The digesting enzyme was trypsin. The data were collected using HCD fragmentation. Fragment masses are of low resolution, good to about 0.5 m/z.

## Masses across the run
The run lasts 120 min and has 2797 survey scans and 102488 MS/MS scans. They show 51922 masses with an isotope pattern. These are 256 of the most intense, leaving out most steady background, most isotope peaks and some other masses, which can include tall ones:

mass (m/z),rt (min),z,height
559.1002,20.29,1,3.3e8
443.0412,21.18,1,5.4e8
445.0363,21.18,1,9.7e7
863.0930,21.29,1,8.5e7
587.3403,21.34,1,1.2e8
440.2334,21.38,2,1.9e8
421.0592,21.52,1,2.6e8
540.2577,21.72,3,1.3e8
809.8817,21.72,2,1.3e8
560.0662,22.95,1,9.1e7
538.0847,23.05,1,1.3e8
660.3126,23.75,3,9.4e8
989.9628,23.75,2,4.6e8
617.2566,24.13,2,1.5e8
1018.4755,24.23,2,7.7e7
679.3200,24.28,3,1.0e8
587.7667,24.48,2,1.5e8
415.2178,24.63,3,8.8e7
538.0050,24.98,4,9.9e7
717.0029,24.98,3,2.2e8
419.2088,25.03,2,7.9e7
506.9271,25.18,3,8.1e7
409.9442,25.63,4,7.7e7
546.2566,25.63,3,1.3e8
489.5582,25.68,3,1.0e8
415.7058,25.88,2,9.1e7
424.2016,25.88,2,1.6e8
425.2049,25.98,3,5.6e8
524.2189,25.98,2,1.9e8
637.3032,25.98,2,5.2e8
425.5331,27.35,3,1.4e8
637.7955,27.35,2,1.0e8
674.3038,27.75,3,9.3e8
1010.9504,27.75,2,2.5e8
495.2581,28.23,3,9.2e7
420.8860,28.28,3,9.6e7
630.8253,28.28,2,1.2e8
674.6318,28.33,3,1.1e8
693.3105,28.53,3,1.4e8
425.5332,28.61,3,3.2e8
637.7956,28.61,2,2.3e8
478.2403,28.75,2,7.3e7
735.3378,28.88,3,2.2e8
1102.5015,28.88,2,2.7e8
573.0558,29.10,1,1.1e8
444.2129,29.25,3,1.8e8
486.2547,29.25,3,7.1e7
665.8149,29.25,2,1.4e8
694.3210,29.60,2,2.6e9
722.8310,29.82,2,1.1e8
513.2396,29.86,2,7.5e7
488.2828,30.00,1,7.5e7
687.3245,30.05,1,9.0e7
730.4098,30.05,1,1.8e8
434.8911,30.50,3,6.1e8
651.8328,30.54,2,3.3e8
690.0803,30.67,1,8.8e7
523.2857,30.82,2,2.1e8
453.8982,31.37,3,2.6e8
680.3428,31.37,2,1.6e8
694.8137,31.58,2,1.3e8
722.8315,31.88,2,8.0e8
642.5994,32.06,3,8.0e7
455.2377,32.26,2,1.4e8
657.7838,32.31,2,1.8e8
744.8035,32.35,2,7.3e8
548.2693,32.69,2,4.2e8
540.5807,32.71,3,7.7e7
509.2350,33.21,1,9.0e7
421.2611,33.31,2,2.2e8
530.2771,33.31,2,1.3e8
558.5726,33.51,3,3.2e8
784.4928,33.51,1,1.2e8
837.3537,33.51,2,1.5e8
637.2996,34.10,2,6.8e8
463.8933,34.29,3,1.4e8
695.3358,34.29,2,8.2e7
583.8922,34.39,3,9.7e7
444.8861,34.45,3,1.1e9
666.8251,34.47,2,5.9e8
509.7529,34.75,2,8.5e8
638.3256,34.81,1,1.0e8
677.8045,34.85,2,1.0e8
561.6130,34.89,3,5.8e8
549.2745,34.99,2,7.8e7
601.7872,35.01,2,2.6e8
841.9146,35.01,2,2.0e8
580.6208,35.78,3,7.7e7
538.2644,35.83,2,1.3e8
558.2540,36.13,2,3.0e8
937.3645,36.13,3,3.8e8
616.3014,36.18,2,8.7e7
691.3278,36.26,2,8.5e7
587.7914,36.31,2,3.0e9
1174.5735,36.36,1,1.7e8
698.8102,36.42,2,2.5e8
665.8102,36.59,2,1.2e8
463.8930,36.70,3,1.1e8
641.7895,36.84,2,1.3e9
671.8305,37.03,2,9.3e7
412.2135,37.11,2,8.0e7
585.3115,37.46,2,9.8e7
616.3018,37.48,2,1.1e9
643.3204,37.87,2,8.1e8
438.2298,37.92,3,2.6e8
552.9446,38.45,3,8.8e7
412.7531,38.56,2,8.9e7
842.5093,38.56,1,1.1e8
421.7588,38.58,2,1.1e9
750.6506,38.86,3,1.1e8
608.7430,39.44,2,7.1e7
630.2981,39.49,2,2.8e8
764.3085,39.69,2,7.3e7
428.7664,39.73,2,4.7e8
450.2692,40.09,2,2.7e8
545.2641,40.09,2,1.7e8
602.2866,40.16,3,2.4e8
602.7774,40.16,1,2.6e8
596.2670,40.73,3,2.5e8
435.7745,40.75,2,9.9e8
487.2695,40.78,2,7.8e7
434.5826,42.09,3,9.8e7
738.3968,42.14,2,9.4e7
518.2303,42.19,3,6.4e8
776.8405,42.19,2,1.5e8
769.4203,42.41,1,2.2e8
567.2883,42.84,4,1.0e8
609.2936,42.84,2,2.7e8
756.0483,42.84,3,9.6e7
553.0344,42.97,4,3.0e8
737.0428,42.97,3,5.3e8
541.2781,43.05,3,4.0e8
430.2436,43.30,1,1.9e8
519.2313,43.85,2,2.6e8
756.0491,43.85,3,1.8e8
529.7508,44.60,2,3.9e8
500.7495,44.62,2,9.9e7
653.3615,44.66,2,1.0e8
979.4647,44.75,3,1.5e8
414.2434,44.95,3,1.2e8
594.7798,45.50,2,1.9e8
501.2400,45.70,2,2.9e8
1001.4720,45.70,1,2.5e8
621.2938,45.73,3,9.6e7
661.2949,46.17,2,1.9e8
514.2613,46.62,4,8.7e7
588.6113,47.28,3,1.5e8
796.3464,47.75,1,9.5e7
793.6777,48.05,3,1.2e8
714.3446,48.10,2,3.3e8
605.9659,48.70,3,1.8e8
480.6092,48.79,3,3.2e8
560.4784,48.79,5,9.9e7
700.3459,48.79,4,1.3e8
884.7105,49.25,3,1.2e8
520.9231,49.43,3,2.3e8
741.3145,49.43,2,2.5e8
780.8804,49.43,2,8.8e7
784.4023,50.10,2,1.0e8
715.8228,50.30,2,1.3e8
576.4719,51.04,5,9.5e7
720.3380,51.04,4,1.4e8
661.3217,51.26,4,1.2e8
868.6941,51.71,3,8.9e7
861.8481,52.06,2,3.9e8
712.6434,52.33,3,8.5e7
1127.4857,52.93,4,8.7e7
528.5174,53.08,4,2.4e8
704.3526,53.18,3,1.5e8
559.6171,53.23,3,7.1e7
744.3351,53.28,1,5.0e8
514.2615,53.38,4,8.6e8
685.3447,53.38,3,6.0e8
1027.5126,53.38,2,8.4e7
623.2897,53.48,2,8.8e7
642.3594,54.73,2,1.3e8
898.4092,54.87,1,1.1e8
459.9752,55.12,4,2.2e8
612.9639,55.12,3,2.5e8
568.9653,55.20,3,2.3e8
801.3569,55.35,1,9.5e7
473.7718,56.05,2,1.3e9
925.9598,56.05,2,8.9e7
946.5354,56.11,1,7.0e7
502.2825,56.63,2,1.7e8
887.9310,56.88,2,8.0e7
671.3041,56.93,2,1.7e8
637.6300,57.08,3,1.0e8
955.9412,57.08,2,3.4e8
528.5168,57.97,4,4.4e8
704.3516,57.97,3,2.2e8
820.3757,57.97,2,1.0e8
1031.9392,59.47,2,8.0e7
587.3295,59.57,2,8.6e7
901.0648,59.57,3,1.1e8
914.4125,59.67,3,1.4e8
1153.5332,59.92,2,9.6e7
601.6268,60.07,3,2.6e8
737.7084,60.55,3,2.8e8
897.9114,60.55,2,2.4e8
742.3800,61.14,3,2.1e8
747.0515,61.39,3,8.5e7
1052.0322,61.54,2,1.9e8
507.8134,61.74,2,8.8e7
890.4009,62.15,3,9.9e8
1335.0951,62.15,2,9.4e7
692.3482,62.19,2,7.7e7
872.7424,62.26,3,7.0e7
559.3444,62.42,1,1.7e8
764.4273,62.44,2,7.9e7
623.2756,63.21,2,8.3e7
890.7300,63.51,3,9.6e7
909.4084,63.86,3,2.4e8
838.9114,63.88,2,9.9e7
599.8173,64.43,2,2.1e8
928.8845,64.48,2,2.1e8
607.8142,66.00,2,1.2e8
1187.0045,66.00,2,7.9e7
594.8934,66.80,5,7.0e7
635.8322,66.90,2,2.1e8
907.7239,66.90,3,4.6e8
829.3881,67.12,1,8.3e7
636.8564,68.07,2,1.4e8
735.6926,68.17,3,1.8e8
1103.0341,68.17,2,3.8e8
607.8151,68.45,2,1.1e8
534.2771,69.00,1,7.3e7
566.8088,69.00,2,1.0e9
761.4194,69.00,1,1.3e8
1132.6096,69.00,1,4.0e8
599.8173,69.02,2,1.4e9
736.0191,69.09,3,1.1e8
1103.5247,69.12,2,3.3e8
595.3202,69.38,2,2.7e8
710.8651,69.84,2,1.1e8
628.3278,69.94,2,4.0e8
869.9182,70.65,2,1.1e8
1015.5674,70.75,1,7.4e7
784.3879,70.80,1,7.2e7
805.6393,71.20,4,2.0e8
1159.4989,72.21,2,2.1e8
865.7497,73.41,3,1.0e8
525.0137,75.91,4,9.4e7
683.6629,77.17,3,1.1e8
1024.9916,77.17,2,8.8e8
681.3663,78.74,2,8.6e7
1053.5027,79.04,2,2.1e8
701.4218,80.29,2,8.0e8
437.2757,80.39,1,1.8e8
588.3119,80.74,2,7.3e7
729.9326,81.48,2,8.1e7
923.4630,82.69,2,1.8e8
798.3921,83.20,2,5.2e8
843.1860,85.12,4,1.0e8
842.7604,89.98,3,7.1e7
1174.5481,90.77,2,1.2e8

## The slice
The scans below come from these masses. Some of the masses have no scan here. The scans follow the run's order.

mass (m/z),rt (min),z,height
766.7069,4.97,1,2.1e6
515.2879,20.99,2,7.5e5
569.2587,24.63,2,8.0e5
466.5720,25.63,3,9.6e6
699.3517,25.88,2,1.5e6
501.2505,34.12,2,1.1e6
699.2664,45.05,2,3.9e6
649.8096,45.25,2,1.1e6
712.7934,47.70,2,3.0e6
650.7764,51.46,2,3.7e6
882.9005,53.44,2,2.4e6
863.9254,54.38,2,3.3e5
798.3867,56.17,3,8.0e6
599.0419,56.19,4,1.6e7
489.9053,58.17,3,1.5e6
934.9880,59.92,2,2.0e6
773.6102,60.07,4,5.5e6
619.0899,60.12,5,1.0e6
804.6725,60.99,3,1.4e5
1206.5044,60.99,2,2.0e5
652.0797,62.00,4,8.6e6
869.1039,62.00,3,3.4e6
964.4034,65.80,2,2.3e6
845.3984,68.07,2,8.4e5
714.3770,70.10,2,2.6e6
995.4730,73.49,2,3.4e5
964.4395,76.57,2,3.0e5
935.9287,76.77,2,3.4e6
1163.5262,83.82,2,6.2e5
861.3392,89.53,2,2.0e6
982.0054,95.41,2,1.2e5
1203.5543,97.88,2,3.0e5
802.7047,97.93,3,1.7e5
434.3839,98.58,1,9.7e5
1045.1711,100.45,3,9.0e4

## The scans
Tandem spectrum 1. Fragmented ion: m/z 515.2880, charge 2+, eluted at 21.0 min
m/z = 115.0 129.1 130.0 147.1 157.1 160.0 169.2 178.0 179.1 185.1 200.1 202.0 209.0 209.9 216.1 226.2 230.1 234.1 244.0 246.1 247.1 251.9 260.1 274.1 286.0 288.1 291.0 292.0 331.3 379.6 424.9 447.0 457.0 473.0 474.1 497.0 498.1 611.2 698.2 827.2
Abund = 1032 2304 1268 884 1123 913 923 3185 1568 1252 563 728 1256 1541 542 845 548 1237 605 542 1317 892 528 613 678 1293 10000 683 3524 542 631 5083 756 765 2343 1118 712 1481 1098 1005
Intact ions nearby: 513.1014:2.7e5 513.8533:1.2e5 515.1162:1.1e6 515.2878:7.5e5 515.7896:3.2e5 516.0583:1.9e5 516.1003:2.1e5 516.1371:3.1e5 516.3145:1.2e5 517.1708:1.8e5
Peptide matches: {"NKQNTLPSK": "70%"}
Identified fragments:
147.1 → y1 +K
234.1 → y2 +S
331.3 → y3 +P
129.1 → y1-18
216.1 → y2-18
226.2 → b2-17

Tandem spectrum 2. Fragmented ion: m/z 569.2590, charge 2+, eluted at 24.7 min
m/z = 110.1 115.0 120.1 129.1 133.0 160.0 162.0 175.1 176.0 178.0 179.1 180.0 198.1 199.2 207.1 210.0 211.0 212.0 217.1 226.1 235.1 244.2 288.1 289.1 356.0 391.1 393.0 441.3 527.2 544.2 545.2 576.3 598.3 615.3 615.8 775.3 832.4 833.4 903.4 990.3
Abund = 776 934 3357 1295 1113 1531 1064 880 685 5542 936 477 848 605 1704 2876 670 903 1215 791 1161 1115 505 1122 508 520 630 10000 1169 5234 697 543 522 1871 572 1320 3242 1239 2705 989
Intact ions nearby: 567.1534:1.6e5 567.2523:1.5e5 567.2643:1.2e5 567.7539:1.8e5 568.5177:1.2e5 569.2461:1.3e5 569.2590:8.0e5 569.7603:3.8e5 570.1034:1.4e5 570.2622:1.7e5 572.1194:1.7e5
Peptide matches: {"FSAGC(+57.02)APGSQR": "99%"}
Identified fragments:
175.1 → y1 +R
544.2 → y5
615.3 → y6 +A
775.3 → y7 +C(+57.02)
832.4 → y8 +G
903.4 → y9 +A
990.3 → y10 +S
235.1 → b2 +FS
527.2 → y5-17
598.3 → y6-17
217.1 → b2-18
288.1 → b3-18
576.3 → b6-18
207.1 → a2
545.2 → y5 13C
833.4 → y8 13C

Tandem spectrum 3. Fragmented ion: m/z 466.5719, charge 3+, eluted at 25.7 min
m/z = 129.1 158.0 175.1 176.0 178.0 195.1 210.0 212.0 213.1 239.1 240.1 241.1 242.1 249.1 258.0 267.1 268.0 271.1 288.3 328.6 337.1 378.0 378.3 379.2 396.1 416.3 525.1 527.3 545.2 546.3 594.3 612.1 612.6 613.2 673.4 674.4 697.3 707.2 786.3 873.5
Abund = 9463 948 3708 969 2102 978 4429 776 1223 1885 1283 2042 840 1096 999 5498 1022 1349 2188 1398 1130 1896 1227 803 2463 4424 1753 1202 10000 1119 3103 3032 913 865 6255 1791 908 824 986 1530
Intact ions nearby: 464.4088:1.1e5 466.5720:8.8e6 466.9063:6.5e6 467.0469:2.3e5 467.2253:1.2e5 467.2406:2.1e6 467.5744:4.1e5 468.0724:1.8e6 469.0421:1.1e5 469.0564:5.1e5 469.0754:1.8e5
Peptide matches: {"HEEESLKEQLR": "99%"}
Identified fragments:
175.1 → y1 +R
288.3 → y2 +L
416.3 → y3 +Q
545.2 → y4 +E
673.4 → y5 +K
337.1 → y5^2
786.3 → y6 +L
873.5 → y7 +S
267.1 → b2 +HE
396.1 → b3 +E
525.1 → b4 +E
612.1 → b5 +S
612.6 → b10^2
158.0 → y1-17
271.1 → y2-17
527.3 → y4-18
249.1 → b2-18
239.1 → a2
378.0 → y9^3 or b3-18
546.3 → y4 13C
674.4 → y5 13C

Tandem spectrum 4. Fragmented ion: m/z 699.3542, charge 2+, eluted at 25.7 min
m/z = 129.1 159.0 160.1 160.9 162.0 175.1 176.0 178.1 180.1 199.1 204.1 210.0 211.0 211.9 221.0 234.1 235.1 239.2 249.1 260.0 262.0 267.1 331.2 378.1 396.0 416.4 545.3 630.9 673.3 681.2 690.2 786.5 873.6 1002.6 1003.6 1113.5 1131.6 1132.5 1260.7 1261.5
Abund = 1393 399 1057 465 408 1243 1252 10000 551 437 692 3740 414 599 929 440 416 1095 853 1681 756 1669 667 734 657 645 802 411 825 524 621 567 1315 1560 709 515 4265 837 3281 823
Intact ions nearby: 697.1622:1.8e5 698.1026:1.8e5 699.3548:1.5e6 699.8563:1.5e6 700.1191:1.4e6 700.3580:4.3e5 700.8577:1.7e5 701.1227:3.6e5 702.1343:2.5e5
The same neutral mass as scan 3, in a different charge state and at about the same time. Recurring here: scan 3's b2, b3, y1, y3, y4, y5, y6 and y7.
Peptide matches: {"HEEESLKEQLR": "99%"}
Identified fragments:
175.1 → y1 +R
416.4 → y3 +QL
545.3 → y4 +E
673.3 → y5 +K
786.5 → y6 +L
873.6 → y7 +S
1002.6 → y8 +E
1131.6 → y9 +E
1260.7 → y10 +E
630.9 → y10^2
267.1 → b2 +HE
396.0 → b3 +E
1113.5 → y9-18
249.1 → b2-18
378.1 → b3-18
239.2 → a2
1003.6 → y8 13C
1132.5 → y9 13C
1261.5 → y10 13C

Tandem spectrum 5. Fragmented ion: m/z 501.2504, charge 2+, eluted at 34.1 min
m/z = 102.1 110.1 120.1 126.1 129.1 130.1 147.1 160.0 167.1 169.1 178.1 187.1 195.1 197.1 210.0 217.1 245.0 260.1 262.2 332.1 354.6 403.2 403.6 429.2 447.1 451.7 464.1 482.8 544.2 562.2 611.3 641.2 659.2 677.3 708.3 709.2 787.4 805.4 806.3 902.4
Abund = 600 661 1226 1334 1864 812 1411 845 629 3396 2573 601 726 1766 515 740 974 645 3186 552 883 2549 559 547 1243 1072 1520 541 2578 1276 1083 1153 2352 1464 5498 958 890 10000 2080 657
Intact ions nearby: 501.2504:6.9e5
Peptide matches: {"VPPPFSDDK": "99%"}
Identified fragments:
147.1 → y1 +K
262.2 → y2 +D
464.1 → y4 +SD
611.3 → y5 +F
708.3 → y6 +P
354.6 → y6^2
805.4 → y7 +P
403.2 → y7^2
902.4 → y8 +P
451.7 → y8^2
197.1 → b2 +VP
129.1 → y1-18
245.0 → y2-17
447.1 → y4-17
787.4 → y7-18
169.1 → a2
120.1 → imm F
709.2 → y6 13C
806.3 → y7 13C

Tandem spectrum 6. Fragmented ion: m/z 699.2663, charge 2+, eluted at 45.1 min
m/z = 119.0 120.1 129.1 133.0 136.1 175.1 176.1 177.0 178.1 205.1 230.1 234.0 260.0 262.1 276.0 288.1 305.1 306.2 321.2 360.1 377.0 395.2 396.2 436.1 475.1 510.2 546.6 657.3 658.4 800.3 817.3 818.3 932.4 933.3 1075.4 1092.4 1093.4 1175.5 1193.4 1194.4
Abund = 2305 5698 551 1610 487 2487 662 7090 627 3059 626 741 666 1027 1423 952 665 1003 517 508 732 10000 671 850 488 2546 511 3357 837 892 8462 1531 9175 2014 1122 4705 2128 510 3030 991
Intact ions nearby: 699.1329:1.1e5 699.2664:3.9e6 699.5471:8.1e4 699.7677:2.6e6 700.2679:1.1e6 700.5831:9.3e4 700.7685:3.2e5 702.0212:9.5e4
Peptide matches: {"GFTC(+57.02)DC(+57.02)FDGYR": "99%"}
Identified fragments:
175.1 → y1 +R
395.2 → y3 +GY
510.2 → y4 +D
657.3 → y5 +F
817.3 → y6 +C(+57.02)
932.4 → y7 +D
1092.4 → y8 +C(+57.02)
546.6 → y8^2
1193.4 → y9 +T
205.1 → b2 +GF
306.2 → b3 +T
321.2 → y2-17
800.3 → y6-17
1075.4 → y8-17
1175.5 → y9-18
288.1 → b3-18
177.0 → a2
120.1 → imm F
136.1 → imm Y
396.2 → y3 13C
658.4 → y5 13C
818.3 → y6 13C
933.3 → y7 13C
1093.4 → y8 13C
1194.4 → y9 13C

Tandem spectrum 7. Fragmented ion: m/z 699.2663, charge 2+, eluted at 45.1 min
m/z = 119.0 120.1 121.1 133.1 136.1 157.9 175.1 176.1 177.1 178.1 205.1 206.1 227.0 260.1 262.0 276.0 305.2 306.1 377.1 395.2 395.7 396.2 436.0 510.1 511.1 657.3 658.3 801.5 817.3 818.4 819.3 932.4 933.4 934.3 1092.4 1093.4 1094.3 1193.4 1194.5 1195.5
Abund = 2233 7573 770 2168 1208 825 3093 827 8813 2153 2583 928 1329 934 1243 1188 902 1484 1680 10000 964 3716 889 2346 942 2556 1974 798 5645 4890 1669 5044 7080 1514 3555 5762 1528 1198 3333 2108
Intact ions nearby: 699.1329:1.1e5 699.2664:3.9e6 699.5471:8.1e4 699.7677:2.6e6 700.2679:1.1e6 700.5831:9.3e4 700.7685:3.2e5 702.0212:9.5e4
Same precursor as scan 6 and at about the same time. The peaks in common include scan 6's y1, y3, y4, y5, y6, y7, y8 and y9.
Peptide matches: {"GFTC(+57.02)DC(+57.02)FDGYR": "99%"}
Identified fragments:
175.1 → y1 +R
395.2 → y3 +GY
510.1 → y4 +D
657.3 → y5 +F
817.3 → y6 +C(+57.02)
932.4 → y7 +D
1092.4 → y8 +C(+57.02)
1193.4 → y9 +T
205.1 → b2 +GF
306.1 → b3 +T
377.1 → y3-18
177.1 → a2
120.1 → imm F
136.1 → imm Y
511.1 → y4 13C

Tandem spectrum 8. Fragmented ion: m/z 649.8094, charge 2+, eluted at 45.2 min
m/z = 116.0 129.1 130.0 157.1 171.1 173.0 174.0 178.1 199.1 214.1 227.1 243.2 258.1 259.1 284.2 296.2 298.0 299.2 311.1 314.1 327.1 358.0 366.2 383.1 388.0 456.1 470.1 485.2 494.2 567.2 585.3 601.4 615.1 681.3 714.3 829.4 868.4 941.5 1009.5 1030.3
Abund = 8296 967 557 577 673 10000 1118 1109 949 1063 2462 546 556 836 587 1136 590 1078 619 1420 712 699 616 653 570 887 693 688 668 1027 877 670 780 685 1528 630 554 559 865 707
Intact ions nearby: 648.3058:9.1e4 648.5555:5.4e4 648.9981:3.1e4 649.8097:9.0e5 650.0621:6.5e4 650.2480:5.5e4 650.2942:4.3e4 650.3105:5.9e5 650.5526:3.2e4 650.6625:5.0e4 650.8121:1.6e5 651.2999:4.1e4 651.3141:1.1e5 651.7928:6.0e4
Peptide matches: {"VGGLEEEPESVGP": "99%"}
Identified fragments:
116.0 → y1 +P
173.0 → y2 +G
157.1 → b2 +VG
214.1 → b3 +G
327.1 → b4 +L
456.1 → b5 +E
470.1 → y5-18
1009.5 → b10-18
129.1 → a2
299.2 → a4
567.2 → b6-18 or y6-18
585.3 → y6 or b6
714.3 → y7 or b7

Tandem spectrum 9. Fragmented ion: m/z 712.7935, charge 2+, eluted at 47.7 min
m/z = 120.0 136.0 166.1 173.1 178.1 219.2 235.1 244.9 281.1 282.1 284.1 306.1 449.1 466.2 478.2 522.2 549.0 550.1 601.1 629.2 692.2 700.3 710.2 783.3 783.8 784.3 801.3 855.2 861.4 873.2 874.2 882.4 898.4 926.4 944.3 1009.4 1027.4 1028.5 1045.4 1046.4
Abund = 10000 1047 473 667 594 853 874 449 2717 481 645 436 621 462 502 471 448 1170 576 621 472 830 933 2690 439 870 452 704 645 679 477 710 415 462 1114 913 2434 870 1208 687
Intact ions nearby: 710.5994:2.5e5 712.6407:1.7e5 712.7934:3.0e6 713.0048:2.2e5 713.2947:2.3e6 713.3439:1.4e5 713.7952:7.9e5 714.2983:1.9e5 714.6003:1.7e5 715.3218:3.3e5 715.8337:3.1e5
Peptide matches: {"EDPHAC(+57.02)YATVFD": "99%"}
Identified fragments:
281.1 → y2 +FD
244.9 → b2 +ED
550.1 → b5 +PHA
710.2 → b6 +C(+57.02)
873.2 → b7 +Y
944.3 → b8 +A
1045.4 → b9 +T
692.2 → b6-18
855.2 → b7-18
926.4 → b8-18
1027.4 → b9-18
522.2 → a5
120.0 → imm F
136.0 → imm Y
874.2 → b7 13C
1028.5 → b9-18 13C
1046.4 → b9 13C

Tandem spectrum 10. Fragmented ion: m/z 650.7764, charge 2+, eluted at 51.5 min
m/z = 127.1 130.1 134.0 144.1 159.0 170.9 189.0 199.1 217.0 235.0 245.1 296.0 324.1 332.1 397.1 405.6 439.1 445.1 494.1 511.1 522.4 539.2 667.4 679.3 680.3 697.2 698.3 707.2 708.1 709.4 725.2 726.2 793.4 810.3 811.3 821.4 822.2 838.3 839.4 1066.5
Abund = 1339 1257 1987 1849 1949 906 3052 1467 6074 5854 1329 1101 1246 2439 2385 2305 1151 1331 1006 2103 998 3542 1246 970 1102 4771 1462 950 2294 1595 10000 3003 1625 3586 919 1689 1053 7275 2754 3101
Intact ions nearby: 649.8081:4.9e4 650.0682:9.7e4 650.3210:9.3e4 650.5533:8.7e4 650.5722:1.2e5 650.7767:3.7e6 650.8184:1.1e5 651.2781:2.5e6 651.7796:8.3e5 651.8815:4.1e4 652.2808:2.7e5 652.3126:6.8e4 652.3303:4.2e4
Peptide matches: {"GNDDHWIIDTD": "99%"}
Identified fragments:
134.0 → y1 +D
235.0 → y2 +T
539.2 → b5
725.2 → b6 +W
838.3 → b7 +I
1066.5 → b9 +ID
217.0 → y2-18
332.1 → y3-18
445.1 → y4-18
707.2 → b6-18
821.4 → b7-17
144.1 → a2
159.0 → imm W
726.2 → b6 13C
822.2 → b7-17 13C
839.4 → b7 13C

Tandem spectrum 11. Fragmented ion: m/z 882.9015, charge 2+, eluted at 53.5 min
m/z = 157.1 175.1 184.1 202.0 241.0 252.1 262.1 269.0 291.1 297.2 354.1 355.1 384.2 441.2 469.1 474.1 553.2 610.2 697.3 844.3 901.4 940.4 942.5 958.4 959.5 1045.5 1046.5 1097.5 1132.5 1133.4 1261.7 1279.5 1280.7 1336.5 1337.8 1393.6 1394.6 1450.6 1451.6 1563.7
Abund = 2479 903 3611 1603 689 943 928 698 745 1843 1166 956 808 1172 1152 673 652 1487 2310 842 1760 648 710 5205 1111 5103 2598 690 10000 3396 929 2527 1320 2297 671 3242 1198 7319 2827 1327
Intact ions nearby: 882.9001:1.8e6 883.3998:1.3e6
Peptide matches: {"GGSFSSSSFGGGLGSGFGGR": "65%"}
Identified fragments:
175.1 → y1 +R
1563.7 → y17
202.0 → b3 +GGS
610.2 → b7
697.3 → b8 +S
844.3 → b9 +F
901.4 → b10 +G
958.4 → b11 +G
157.1 → y1-18
184.1 → b3-18
940.4 → b11-18
959.5 → b11 13C

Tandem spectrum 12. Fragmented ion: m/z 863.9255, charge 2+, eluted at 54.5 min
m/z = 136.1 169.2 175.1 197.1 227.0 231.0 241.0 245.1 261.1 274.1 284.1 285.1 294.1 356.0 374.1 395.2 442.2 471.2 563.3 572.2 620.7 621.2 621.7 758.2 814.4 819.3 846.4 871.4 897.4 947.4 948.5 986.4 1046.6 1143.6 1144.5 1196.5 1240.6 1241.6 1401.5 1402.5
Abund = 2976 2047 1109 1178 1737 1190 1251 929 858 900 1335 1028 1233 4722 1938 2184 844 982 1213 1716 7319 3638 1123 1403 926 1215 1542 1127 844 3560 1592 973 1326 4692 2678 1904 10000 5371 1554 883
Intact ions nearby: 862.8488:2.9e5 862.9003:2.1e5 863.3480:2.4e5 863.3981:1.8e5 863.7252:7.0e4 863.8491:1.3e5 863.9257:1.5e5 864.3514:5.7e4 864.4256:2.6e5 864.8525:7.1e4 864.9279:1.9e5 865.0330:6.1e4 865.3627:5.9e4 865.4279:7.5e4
Peptide matches: {"EEDIPPVTC(+57.02)VQNGLR": "99%"}
Identified fragments:
175.1 → y1 +R
846.4 → y7
947.4 → y8 +T
1046.6 → y9 +V
1143.6 → y10 +P
572.2 → y10^2
1240.6 → y11 +P
620.7 → y11^2
374.1 → b3 +EED
442.2 → y4-17
563.3 → y10-18^2
241.0 → b2-18
356.0 → b3-18
231.0 → a2
948.5 → y8 13C
1144.5 → y10 13C
1241.6 → y11 13C

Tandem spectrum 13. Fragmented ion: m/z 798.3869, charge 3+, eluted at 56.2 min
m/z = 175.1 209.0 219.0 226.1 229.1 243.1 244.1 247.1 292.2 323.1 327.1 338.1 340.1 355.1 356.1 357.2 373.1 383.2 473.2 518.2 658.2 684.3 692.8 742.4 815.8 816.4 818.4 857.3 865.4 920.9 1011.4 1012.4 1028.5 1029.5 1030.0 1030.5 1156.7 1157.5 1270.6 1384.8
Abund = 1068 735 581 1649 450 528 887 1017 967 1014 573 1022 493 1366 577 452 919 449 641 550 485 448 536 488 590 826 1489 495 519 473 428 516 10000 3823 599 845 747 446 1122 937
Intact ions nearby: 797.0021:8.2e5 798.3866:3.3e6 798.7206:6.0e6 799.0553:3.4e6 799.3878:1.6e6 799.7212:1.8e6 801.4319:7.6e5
Peptide matches: {"ENEYQVFVNNKPIC(+57.02)QFAHR": "99%"}
Identified fragments:
175.1 → y1 +R
383.2 → y3 +AH
658.2 → y5 +QF
818.4 → y6 +C(+57.02)
1028.5 → y8 +PI
1156.7 → y9 +K
1270.6 → y10 +N
1384.8 → y11 +N
692.8 → y11^2
742.4 → y12^2 +V
816.4 → y13^2 +F
865.4 → y14^2 +V
244.1 → b2 +EN
373.1 → b3 +E
226.1 → b2-18
355.1 → b3-18
518.2 → b4-18
1029.5 → y8 13C
1157.5 → y9 13C

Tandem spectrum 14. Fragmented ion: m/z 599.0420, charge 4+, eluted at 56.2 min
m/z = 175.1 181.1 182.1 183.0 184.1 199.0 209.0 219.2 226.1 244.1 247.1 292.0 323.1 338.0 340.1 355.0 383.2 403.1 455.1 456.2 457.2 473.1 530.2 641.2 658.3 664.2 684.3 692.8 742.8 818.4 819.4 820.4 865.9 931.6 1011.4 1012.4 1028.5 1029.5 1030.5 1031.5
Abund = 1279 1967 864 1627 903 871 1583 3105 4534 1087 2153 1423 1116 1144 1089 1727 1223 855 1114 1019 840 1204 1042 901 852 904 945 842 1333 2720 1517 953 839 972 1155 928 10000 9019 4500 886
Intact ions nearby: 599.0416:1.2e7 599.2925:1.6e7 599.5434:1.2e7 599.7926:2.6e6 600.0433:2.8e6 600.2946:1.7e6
The same neutral mass as scan 13, at another charge and at about the same time. The peaks in common include scan 13's b2, y1, y3, y5, y6, y8, y11^2 and y12^2.
Peptide matches: {"ENEYQVFVNNKPIC(+57.02)QFAHR": "99%"}
Identified fragments:
175.1 → y1 +R
383.2 → y3 +AH
530.2 → y4 +F
658.3 → y5 +Q
818.4 → y6 +C(+57.02)
931.6 → y7 +I
1028.5 → y8 +P
692.8 → y11^2 +NNK
742.8 → y12^2 +V
865.9 → y14^2 +VF
244.1 → b2 +EN
664.2 → b5 +EYQ
226.1 → b2-18
1011.4 → y16^2 or y8-17
819.4 → y6 13C

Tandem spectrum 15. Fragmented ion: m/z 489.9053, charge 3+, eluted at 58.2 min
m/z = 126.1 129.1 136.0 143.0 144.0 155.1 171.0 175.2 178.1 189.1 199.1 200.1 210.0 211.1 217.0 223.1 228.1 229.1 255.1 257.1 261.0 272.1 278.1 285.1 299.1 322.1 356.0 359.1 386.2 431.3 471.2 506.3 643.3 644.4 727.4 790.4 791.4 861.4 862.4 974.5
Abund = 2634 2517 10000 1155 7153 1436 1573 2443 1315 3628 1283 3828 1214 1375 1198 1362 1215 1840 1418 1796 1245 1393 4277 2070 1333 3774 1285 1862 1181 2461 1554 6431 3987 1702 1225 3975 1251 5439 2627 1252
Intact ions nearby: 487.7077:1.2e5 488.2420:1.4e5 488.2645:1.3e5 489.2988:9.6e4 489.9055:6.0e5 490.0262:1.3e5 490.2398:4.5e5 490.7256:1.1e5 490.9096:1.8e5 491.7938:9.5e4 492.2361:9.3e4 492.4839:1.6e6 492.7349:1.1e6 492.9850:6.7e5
Peptide matches: {"DTYNIAFHFSPR": "99%"}
Identified fragments:
175.2 → y1 +R
272.1 → y2 +P
359.1 → y3 +S
506.3 → y4 +F
643.3 → y5 +H
322.1 → y5^2
790.4 → y6 +F
861.4 → y7 +A
431.3 → y7^2
974.5 → y8 +I
217.0 → b2 +DT
255.1 → y2-17
199.1 → b2-18
189.1 → a2
136.0 → imm Y
644.4 → y5 13C
791.4 → y6 13C
862.4 → y7 13C

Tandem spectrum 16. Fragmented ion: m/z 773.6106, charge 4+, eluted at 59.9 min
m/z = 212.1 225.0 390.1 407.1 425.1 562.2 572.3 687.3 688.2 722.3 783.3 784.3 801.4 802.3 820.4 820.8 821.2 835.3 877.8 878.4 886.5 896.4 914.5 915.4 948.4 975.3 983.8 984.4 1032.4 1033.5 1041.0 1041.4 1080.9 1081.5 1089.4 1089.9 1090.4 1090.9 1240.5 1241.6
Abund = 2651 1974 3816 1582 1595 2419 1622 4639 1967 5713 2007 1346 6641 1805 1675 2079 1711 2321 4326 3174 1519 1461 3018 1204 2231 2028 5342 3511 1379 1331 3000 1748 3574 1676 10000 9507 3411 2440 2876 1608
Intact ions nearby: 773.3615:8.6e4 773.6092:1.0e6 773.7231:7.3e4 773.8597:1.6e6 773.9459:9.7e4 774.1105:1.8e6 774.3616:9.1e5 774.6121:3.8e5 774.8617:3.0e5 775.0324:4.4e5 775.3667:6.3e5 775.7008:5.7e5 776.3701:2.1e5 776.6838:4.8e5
Peptide matches: {"HSTVFDNLPNPDDRKDYELLC(+57.02)GDNTR": "99%"}
Identified fragments:
390.1 → y3 +NTR
562.2 → y5 +GD
722.3 → y6 +C(+57.02)
835.3 → y7 +L
948.4 → y8 +L
1240.5 → y10 +YE
820.8 → y13^2 +RKD
877.8 → y14^2 +D
983.8 → y16^2 +PD
1041.0 → y17^2 +N
1089.4 → y18^2 +P
225.0 → b2 +HS
425.1 → b4 +TV
572.3 → b5 +F
687.3 → b6 +D
801.4 → b7 +N
914.5 → b8 +L
407.1 → b4-18
783.3 → b7-18
896.4 → b8-18
688.2 → b6 13C
802.3 → b7 13C
915.4 → b8 13C
1241.6 → y10 13C

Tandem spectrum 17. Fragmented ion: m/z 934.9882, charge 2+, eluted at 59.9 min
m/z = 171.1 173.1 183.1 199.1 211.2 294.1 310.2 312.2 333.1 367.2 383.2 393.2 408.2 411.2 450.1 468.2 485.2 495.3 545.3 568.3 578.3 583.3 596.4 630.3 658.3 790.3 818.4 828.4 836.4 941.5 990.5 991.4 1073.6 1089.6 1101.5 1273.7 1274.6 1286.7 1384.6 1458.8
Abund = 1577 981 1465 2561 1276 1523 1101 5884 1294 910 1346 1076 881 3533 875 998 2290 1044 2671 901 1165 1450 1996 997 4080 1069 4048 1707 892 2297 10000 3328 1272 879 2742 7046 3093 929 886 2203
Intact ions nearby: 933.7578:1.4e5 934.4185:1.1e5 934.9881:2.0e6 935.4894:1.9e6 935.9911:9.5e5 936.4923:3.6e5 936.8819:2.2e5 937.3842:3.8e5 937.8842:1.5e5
Peptide matches: {"TPIVGQPSVPGGPVHLC(+57.02)PG": "99%"}
Identified fragments:
173.1 → y2 +PG
333.1 → y3 +C(+57.02)
583.3 → y5 +HL
836.4 → y8 +GPV
990.5 → y10 +PG
1089.6 → y11 +V
545.3 → y11^2
1273.7 → y13 +PS
1458.8 → y15 +GQ
199.1 → b2 +TP
312.2 → b3 +I
411.2 → b4 +V
468.2 → b5 +G
596.4 → b6 +Q
1286.7 → b14
818.4 → y8-18
294.1 → b3-18
393.2 → b4-18
450.1 → b5-18
578.3 → b6-18
1073.6 → b12-17
171.1 → a2
383.2 → a4
568.3 → a6
991.4 → y10 13C
1274.6 → y13 13C

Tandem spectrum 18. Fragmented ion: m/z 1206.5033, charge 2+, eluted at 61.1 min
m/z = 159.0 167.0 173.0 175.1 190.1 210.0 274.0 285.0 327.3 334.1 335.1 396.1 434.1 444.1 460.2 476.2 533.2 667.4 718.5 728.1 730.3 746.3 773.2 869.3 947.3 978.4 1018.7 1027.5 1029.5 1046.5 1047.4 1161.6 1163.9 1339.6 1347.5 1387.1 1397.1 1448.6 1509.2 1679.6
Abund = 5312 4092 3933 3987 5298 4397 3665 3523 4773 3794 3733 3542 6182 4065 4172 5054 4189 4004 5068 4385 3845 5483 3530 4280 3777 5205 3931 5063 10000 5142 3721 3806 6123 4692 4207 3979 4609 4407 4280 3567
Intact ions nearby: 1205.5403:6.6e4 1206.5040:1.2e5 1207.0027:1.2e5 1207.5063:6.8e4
Peptide matches: {"GSWGTVC(+57.02)DDSWDVNDANVVC(+57.02)R": "99%"}
Identified fragments:
175.1 → y1 +R
335.1 → y2 +C(+57.02)
434.1 → y3 +V
533.2 → y4 +V
718.5 → y6 +AN
947.3 → y8 +ND
1046.5 → y9 +V
1161.6 → y10 +D
1347.5 → y11 +W
978.4 → b9
730.3 → b7-18
159.0 → imm W
1047.4 → y9 13C

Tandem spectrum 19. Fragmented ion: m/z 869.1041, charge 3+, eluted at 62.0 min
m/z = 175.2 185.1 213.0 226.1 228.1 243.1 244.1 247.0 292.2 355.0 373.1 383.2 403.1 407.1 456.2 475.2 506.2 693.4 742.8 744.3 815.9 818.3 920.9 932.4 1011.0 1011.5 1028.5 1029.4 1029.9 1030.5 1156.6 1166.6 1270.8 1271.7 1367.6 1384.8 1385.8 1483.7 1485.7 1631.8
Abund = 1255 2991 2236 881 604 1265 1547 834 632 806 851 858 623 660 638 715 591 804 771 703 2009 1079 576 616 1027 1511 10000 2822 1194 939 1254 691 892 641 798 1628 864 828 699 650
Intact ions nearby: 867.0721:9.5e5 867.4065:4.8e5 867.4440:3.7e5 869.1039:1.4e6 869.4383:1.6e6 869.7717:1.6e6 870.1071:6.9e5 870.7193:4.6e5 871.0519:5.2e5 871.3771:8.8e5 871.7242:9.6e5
Against scan 14, this peptide measures about 212.15 Da heavier. The peaks in common include that scan's y1, y3, y6, y8 and y12^2. Moved by the same mass: that scan's b2 to 456.2 (b4 here).
Peptide matches: {"VLENEYQVFVNNKPIC(+57.02)QFAHR": "99%"}
Identified fragments:
175.2 → y1 +R
383.2 → y3 +AH
818.3 → y6 +C(+57.02)QF
1028.5 → y8 +PI
1156.6 → y9 +K
1270.8 → y10 +N
1384.8 → y11 +N
1483.7 → y12 +V
742.8 → y12^2
815.9 → y13^2 +F
1011.0 → y16^2 +YQV
213.0 → b2 +VL
456.2 → b4 +EN
1367.6 → y11-17
185.1 → a2
1029.9 → b17-18^2 or b17-17^2
1029.4 → y8 13C
1271.7 → y10 13C
1385.8 → y11 13C

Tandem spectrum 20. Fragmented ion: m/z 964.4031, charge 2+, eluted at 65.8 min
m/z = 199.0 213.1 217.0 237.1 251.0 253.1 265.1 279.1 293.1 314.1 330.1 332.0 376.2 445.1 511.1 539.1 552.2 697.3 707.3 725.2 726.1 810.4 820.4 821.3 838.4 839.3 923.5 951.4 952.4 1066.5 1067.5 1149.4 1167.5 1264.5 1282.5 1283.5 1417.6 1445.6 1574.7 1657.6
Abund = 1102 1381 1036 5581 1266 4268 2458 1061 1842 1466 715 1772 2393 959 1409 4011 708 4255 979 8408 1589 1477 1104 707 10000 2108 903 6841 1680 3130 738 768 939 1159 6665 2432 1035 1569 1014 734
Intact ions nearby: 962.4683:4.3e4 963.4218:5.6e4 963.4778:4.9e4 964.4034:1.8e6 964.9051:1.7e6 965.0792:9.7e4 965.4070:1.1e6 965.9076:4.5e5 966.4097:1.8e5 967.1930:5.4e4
Compared with scan 10, this peptide measures about 627.25 Da heavier. Recurring here: scan 10's b5, b6, b7 and b9.
Peptide matches: {"GNDDHWIIDTDYETYA": "99%"}
Identified fragments:
253.1 → y2 +YA
539.1 → b5
725.2 → b6 +W
838.4 → b7 +I
951.4 → b8 +I
1066.5 → b9 +D
1167.5 → b10 +T
1282.5 → b11 +D
1445.6 → b12 +Y
1574.7 → b13 +E
707.3 → b6-18
820.4 → b7-18
1149.4 → b10-18
1264.5 → b11-18
1657.6 → b14-18
511.1 → a5
697.3 → a6
810.4 → a7
923.5 → a8
1417.6 → a12
726.1 → b6 13C
839.3 → b7 13C
952.4 → b8 13C
1067.5 → b9 13C
1283.5 → b11 13C

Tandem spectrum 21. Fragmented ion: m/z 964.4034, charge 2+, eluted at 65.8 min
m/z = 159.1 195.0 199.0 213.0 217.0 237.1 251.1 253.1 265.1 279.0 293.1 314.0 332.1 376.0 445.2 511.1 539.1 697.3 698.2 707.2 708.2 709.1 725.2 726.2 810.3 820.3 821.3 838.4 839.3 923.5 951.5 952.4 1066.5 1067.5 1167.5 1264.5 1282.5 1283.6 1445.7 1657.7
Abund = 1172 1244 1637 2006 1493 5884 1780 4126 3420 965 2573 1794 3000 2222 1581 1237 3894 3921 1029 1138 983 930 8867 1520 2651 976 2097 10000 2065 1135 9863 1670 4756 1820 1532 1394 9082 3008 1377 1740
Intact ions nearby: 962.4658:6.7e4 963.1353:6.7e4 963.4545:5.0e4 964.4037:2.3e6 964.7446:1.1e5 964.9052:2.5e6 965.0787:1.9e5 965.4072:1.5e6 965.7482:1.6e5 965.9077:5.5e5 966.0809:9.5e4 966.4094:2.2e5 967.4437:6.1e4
The same precursor as scan 20 and at about the same time. Recurring here: that scan's b6, b7, b8, b9, b10, b11, b12 and y2.
Peptide matches: {"GNDDHWIIDTDYETYA": "99%"}
Identified fragments:
253.1 → y2 +YA
539.1 → b5
725.2 → b6 +W
838.4 → b7 +I
951.5 → b8 +I
1066.5 → b9 +D
1167.5 → b10 +T
1282.5 → b11 +D
1445.7 → b12 +Y
707.2 → b6-18
820.3 → b7-18
821.3 → b7-17
1264.5 → b11-18
1657.7 → b14-18
511.1 → a5
697.3 → a6
810.3 → a7
159.1 → imm W
726.2 → b6 13C
839.3 → b7 13C
952.4 → b8 13C
1067.5 → b9 13C
1283.6 → b11 13C

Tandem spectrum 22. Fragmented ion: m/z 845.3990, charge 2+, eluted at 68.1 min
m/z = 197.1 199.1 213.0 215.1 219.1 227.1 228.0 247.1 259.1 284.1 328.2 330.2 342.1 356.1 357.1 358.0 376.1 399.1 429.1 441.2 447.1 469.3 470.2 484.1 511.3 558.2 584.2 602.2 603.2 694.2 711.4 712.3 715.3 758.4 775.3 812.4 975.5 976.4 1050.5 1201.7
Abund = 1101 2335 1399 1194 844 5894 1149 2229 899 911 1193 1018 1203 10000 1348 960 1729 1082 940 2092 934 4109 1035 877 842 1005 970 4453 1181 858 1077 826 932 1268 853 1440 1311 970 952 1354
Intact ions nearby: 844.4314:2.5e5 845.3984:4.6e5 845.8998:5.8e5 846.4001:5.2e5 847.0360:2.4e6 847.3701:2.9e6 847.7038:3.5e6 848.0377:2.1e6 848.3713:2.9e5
Peptide matches: {"GNEDIM(+15.99)VTVIPEEID": "90%"}
Identified fragments:
247.1 → y2 +ID
376.1 → y3 +E
602.2 → y5 +PE
715.3 → y6 +I
775.3 → b7
975.5 → b9 +TV
584.2 → y5-18
284.1 → b3-17
399.1 → b4-17
511.3 → b5-18
758.4 → b7-17
603.2 → y5 13C
976.4 → b9 13C

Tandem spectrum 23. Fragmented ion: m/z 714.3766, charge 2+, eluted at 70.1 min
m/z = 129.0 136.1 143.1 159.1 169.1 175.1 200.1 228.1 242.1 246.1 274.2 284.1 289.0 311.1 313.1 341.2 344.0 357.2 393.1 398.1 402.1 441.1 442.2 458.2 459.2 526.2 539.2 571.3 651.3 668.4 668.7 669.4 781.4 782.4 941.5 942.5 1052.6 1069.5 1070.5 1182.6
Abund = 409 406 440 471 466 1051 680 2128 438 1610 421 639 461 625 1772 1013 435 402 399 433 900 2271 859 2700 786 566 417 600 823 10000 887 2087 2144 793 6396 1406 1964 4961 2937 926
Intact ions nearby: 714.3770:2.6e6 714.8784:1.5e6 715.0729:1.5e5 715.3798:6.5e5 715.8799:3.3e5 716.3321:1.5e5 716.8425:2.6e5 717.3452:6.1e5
Peptide matches: {"SGTIQC(+57.02)IPLPWR": "99%"}
Identified fragments:
175.1 → y1 +R
458.2 → y3 +PW
571.3 → y4 +L
668.4 → y5 +P
781.4 → y6 +I
941.5 → y7 +C(+57.02)
1069.5 → y8 +Q
1182.6 → y9 +I
246.1 → b3 +SGT
441.1 → y3-17
651.3 → y5-17
1052.6 → y8-17
228.1 → b3-18
341.2 → b4-18
159.1 → imm W
442.2 → y3-17 13C
782.4 → y6 13C
942.5 → y7 13C
1070.5 → y8 13C

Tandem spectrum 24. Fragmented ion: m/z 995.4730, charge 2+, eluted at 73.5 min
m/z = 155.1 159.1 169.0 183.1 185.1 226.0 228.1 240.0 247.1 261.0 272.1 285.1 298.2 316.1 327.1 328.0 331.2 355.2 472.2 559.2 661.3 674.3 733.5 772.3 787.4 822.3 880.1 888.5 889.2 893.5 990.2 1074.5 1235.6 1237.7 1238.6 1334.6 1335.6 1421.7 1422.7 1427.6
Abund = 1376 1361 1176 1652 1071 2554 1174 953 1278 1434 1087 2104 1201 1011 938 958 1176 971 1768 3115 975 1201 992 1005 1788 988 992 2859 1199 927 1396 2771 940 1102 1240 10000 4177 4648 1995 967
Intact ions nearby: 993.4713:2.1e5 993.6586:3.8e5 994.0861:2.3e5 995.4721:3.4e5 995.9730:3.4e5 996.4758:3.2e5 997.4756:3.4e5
Peptide matches: {"WDGPISPYWTLDSEAPR": "99%"}
Identified fragments:
272.1 → y2 +PR
472.2 → y4 +EA
559.2 → y5 +S
674.3 → y6 +D
787.4 → y7 +L
888.5 → y8 +T
1074.5 → y9 +W
1237.7 → y10 +Y
1334.6 → y11 +P
1421.7 → y12 +S
893.5 → y16-18^2
331.2 → a3
1335.6 → y11 13C
1422.7 → y12 13C

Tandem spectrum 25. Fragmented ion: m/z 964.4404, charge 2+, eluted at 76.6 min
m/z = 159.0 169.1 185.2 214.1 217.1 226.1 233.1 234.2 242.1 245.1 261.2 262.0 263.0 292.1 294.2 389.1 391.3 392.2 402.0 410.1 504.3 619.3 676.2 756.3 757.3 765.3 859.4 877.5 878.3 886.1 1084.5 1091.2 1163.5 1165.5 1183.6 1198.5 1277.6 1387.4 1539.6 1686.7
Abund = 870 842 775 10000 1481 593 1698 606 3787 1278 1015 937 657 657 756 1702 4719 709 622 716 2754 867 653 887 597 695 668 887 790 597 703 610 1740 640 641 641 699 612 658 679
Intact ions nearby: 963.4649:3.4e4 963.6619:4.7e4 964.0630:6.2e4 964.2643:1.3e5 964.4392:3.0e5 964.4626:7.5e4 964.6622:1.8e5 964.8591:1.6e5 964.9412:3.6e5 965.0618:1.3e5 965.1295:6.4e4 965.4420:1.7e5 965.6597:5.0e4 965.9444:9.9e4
Peptide matches: {"(+57.02)-ALFDFNGNDEEDLPFK": "70%"}
Identified fragments:
294.2 → y2 +FK
391.3 → y3 +P
619.3 → y5 +DL
877.5 → y7 +EE
1163.5 → y10 +GND
1277.6 → y11 +N
1539.6 → y13 +DF
1686.7 → y14 +F
242.1 → b2 +(+57.02)-AL
389.1 → b3 +F
765.3 → b6 +DFN
859.4 → y7-18
214.1 → a2
504.3 → b4 or y4
392.2 → y3 13C

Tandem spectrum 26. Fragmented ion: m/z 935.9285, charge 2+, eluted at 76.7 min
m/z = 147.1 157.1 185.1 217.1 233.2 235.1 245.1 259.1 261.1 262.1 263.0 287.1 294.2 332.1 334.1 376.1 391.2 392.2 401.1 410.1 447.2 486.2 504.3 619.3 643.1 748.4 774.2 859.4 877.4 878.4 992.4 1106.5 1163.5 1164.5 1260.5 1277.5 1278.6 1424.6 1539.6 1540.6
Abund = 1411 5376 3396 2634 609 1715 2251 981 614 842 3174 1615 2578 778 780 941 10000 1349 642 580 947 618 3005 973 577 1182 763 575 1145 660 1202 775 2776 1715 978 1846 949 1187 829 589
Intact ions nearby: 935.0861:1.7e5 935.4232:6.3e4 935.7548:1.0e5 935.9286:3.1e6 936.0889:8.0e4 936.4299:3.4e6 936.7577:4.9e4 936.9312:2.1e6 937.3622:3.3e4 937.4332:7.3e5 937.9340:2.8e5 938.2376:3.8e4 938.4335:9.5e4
Peptide matches: {"ALFDFNGNDEEDLPFK": "99%"}
Identified fragments:
147.1 → y1 +K
294.2 → y2 +F
391.2 → y3 +P
504.3 → y4 +L
619.3 → y5 +D
748.4 → y6 +E
877.4 → y7 +E
992.4 → y8 +D
1163.5 → y10 +GN
1277.5 → y11 +N
1424.6 → y12 +F
1539.6 → y13 +D
185.1 → b2 +AL
332.1 → b3 +F
447.2 → b4 +D
486.2 → y4-18
859.4 → y7-18
1260.5 → y11-17
157.1 → a2
392.2 → y3 13C
878.4 → y7 13C
1164.5 → y10 13C
1278.6 → y11 13C
1540.6 → y13 13C

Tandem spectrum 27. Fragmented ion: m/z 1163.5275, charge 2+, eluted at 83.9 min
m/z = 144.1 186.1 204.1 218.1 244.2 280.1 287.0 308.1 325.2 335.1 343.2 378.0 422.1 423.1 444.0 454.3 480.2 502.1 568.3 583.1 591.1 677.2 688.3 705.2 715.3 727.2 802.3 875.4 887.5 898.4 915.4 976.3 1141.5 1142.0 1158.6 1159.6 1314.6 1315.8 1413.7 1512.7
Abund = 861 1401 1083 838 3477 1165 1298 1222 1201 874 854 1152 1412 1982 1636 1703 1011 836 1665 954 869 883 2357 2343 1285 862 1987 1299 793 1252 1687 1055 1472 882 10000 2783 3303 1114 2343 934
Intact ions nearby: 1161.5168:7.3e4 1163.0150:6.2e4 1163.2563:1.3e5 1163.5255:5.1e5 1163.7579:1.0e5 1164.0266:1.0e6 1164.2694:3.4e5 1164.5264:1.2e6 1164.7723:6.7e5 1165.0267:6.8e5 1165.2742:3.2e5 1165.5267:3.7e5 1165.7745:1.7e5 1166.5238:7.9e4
Peptide matches: {"GC(+57.02)C(+57.02)FDSSVVGVPWC(+57.02)FNPLPK": "99%"}
Identified fragments:
244.2 → y2 +PK
454.3 → y4 +PL
568.3 → y5 +N
715.3 → y6 +F
875.4 → y7 +C(+57.02)
1158.6 → y9 +PW
1314.6 → y11 +GV
1413.7 → y12 +V
1512.7 → y13 +V
218.1 → b2 +GC(+57.02)
378.0 → b3 +C(+57.02)
727.2 → b6 +FDS
1141.5 → y9-17
1159.6 → y9 13C

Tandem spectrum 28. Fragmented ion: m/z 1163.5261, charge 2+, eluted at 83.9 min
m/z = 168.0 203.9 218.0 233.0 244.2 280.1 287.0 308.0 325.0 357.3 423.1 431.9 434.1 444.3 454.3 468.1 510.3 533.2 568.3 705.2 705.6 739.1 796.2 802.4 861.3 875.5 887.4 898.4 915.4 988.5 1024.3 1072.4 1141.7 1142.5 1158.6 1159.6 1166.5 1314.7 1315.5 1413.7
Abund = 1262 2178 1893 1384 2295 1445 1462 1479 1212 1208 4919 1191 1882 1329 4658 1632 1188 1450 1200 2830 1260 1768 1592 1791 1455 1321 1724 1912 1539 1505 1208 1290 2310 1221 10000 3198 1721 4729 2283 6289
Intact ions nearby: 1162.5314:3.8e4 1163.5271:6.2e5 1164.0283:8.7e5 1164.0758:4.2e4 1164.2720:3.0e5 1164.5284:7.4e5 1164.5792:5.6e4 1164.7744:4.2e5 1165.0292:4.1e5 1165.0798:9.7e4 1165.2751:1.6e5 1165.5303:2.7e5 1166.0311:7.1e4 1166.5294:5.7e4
The same precursor as scan 27 and at about the same time. Recurring here: scan 27's b2, y2, y4, y5, y7, y9, y11 and y12.
Peptide matches: {"GC(+57.02)C(+57.02)FDSSVVGVPWC(+57.02)FNPLPK": "90%"}
Identified fragments:
244.2 → y2 +PK
357.3 → y3 +L
454.3 → y4 +P
568.3 → y5 +N
875.5 → y7 +C(+57.02)F
1158.6 → y9 +PW
1314.7 → y11 +GV
1413.7 → y12 +V
218.0 → b2 +GC(+57.02)
796.2 → b7-18
1159.6 → y9 13C

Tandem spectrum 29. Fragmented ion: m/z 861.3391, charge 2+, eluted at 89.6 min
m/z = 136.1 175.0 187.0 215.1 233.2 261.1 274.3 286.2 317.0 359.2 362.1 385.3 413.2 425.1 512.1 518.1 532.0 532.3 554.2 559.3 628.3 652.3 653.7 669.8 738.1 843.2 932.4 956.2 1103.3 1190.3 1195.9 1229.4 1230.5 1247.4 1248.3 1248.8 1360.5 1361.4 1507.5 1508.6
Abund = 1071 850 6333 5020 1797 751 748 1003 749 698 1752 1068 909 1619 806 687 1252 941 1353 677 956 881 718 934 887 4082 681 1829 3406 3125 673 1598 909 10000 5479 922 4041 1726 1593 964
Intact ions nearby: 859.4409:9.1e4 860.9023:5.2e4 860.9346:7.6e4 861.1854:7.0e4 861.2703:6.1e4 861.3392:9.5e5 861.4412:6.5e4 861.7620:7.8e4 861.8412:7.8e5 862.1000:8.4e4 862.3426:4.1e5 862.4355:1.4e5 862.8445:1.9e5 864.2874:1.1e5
Peptide matches: unidentified

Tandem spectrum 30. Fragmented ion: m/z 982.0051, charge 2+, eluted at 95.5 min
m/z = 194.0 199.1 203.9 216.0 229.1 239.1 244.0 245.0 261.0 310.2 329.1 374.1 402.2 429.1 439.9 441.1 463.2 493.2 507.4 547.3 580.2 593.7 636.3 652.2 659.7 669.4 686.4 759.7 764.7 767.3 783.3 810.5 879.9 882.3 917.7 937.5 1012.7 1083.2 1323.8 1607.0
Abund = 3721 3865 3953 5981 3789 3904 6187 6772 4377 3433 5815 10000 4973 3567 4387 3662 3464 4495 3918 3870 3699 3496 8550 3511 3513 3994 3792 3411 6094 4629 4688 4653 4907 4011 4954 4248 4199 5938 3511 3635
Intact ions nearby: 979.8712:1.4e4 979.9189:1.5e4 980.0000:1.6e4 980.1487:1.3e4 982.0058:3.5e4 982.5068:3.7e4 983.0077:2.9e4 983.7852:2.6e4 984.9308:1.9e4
Peptide matches: not identified

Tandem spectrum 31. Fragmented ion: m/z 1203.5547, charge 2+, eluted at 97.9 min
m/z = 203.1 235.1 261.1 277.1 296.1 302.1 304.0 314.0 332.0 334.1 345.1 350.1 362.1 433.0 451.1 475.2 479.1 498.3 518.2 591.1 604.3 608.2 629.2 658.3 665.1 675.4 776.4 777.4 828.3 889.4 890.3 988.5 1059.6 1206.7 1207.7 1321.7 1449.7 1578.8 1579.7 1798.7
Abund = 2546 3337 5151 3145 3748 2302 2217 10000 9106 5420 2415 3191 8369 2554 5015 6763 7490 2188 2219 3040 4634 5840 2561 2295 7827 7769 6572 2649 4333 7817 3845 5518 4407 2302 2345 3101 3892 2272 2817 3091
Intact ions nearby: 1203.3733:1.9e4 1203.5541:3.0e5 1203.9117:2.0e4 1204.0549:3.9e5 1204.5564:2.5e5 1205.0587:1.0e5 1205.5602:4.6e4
Peptide matches: {"(+42.01)-SSDFEGYEQDFAVLTAEITNK": "99%"}
Identified fragments:
261.1 → y2 +NK
362.1 → y3 +T
475.2 → y4 +I
604.3 → y5 +E
675.4 → y6 +A
776.4 → y7 +T
889.4 → y8 +L
988.5 → y9 +V
1059.6 → y10 +A
1206.7 → y11 +F
1321.7 → y12 +D
1449.7 → y13 +Q
1578.8 → y14 +E
1798.7 → y16 +GY
332.0 → b3 +(+42.01)-SSD
479.1 → b4 +F
608.2 → b5 +E
665.1 → b6 +G
828.3 → b7 +Y
345.1 → y3-17
658.3 → y6-17
314.0 → b3-18
304.0 → a3
451.1 → a4
777.4 → y7 13C
890.3 → y8 13C

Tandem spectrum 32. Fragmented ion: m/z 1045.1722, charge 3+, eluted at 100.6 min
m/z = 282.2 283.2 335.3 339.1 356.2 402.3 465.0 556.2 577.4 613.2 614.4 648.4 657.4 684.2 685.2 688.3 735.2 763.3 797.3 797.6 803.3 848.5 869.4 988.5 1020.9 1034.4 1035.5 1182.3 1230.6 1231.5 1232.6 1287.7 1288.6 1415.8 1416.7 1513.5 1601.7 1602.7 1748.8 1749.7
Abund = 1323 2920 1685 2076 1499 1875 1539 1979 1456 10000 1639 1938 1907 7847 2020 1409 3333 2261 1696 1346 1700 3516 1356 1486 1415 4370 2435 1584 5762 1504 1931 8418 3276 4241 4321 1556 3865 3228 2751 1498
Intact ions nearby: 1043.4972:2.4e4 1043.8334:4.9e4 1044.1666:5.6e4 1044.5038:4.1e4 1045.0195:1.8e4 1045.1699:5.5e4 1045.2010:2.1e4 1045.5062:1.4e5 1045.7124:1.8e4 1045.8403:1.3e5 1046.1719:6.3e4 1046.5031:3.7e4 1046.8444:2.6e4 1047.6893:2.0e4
Peptide matches: not identified

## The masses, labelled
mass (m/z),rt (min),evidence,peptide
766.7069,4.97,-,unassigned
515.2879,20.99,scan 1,NKQNTLPSK (uncertain)
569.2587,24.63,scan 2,FSAGC(+57.02)APGSQR
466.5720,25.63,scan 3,HEEESLKEQLR
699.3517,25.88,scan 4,HEEESLKEQLR
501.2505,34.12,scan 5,VPPPFSDDK
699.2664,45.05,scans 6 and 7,GFTC(+57.02)DC(+57.02)FDGYR
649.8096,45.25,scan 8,VGGLEEEPESVGP
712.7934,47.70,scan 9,EDPHAC(+57.02)YATVFD
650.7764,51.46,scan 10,GNDDHWIIDTD
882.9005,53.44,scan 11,GGSFSSSSFGGGLGSGFGGR (uncertain)
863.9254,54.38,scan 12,EEDIPPVTC(+57.02)VQNGLR
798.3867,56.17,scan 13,ENEYQVFVNNKPIC(+57.02)QFAHR
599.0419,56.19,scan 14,ENEYQVFVNNKPIC(+57.02)QFAHR
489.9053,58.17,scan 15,DTYNIAFHFSPR
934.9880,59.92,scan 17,TPIVGQPSVPGGPVHLC(+57.02)PG
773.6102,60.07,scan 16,HSTVFDNLPNPDDRKDYELLC(+57.02)GDNTR
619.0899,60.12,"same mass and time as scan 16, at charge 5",HSTVFDNLPNPDDRKDYELLC(+57.02)GDNTR
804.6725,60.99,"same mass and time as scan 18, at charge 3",GSWGTVC(+57.02)DDSWDVNDANVVC(+57.02)R
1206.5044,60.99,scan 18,GSWGTVC(+57.02)DDSWDVNDANVVC(+57.02)R
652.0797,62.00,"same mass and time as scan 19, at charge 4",VLENEYQVFVNNKPIC(+57.02)QFAHR
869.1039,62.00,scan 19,VLENEYQVFVNNKPIC(+57.02)QFAHR
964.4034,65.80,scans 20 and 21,GNDDHWIIDTDYETYA
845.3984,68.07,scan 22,GNEDIM(+15.99)VTVIPEEID
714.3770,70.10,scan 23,SGTIQC(+57.02)IPLPWR
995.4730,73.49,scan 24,WDGPISPYWTLDSEAPR
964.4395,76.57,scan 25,(+57.02)-ALFDFNGNDEEDLPFK (uncertain)
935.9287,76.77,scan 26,ALFDFNGNDEEDLPFK
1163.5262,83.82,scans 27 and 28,GC(+57.02)C(+57.02)FDSSVVGVPWC(+57.02)FNPLPK
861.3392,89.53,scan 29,unassigned
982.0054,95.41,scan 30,unassigned
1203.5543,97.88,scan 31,(+42.01)-SSDFEGYEQDFAVLTAEITNK
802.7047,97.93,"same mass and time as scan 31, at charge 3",(+42.01)-SSDFEGYEQDFAVLTAEITNK
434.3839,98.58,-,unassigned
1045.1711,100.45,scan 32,unassigned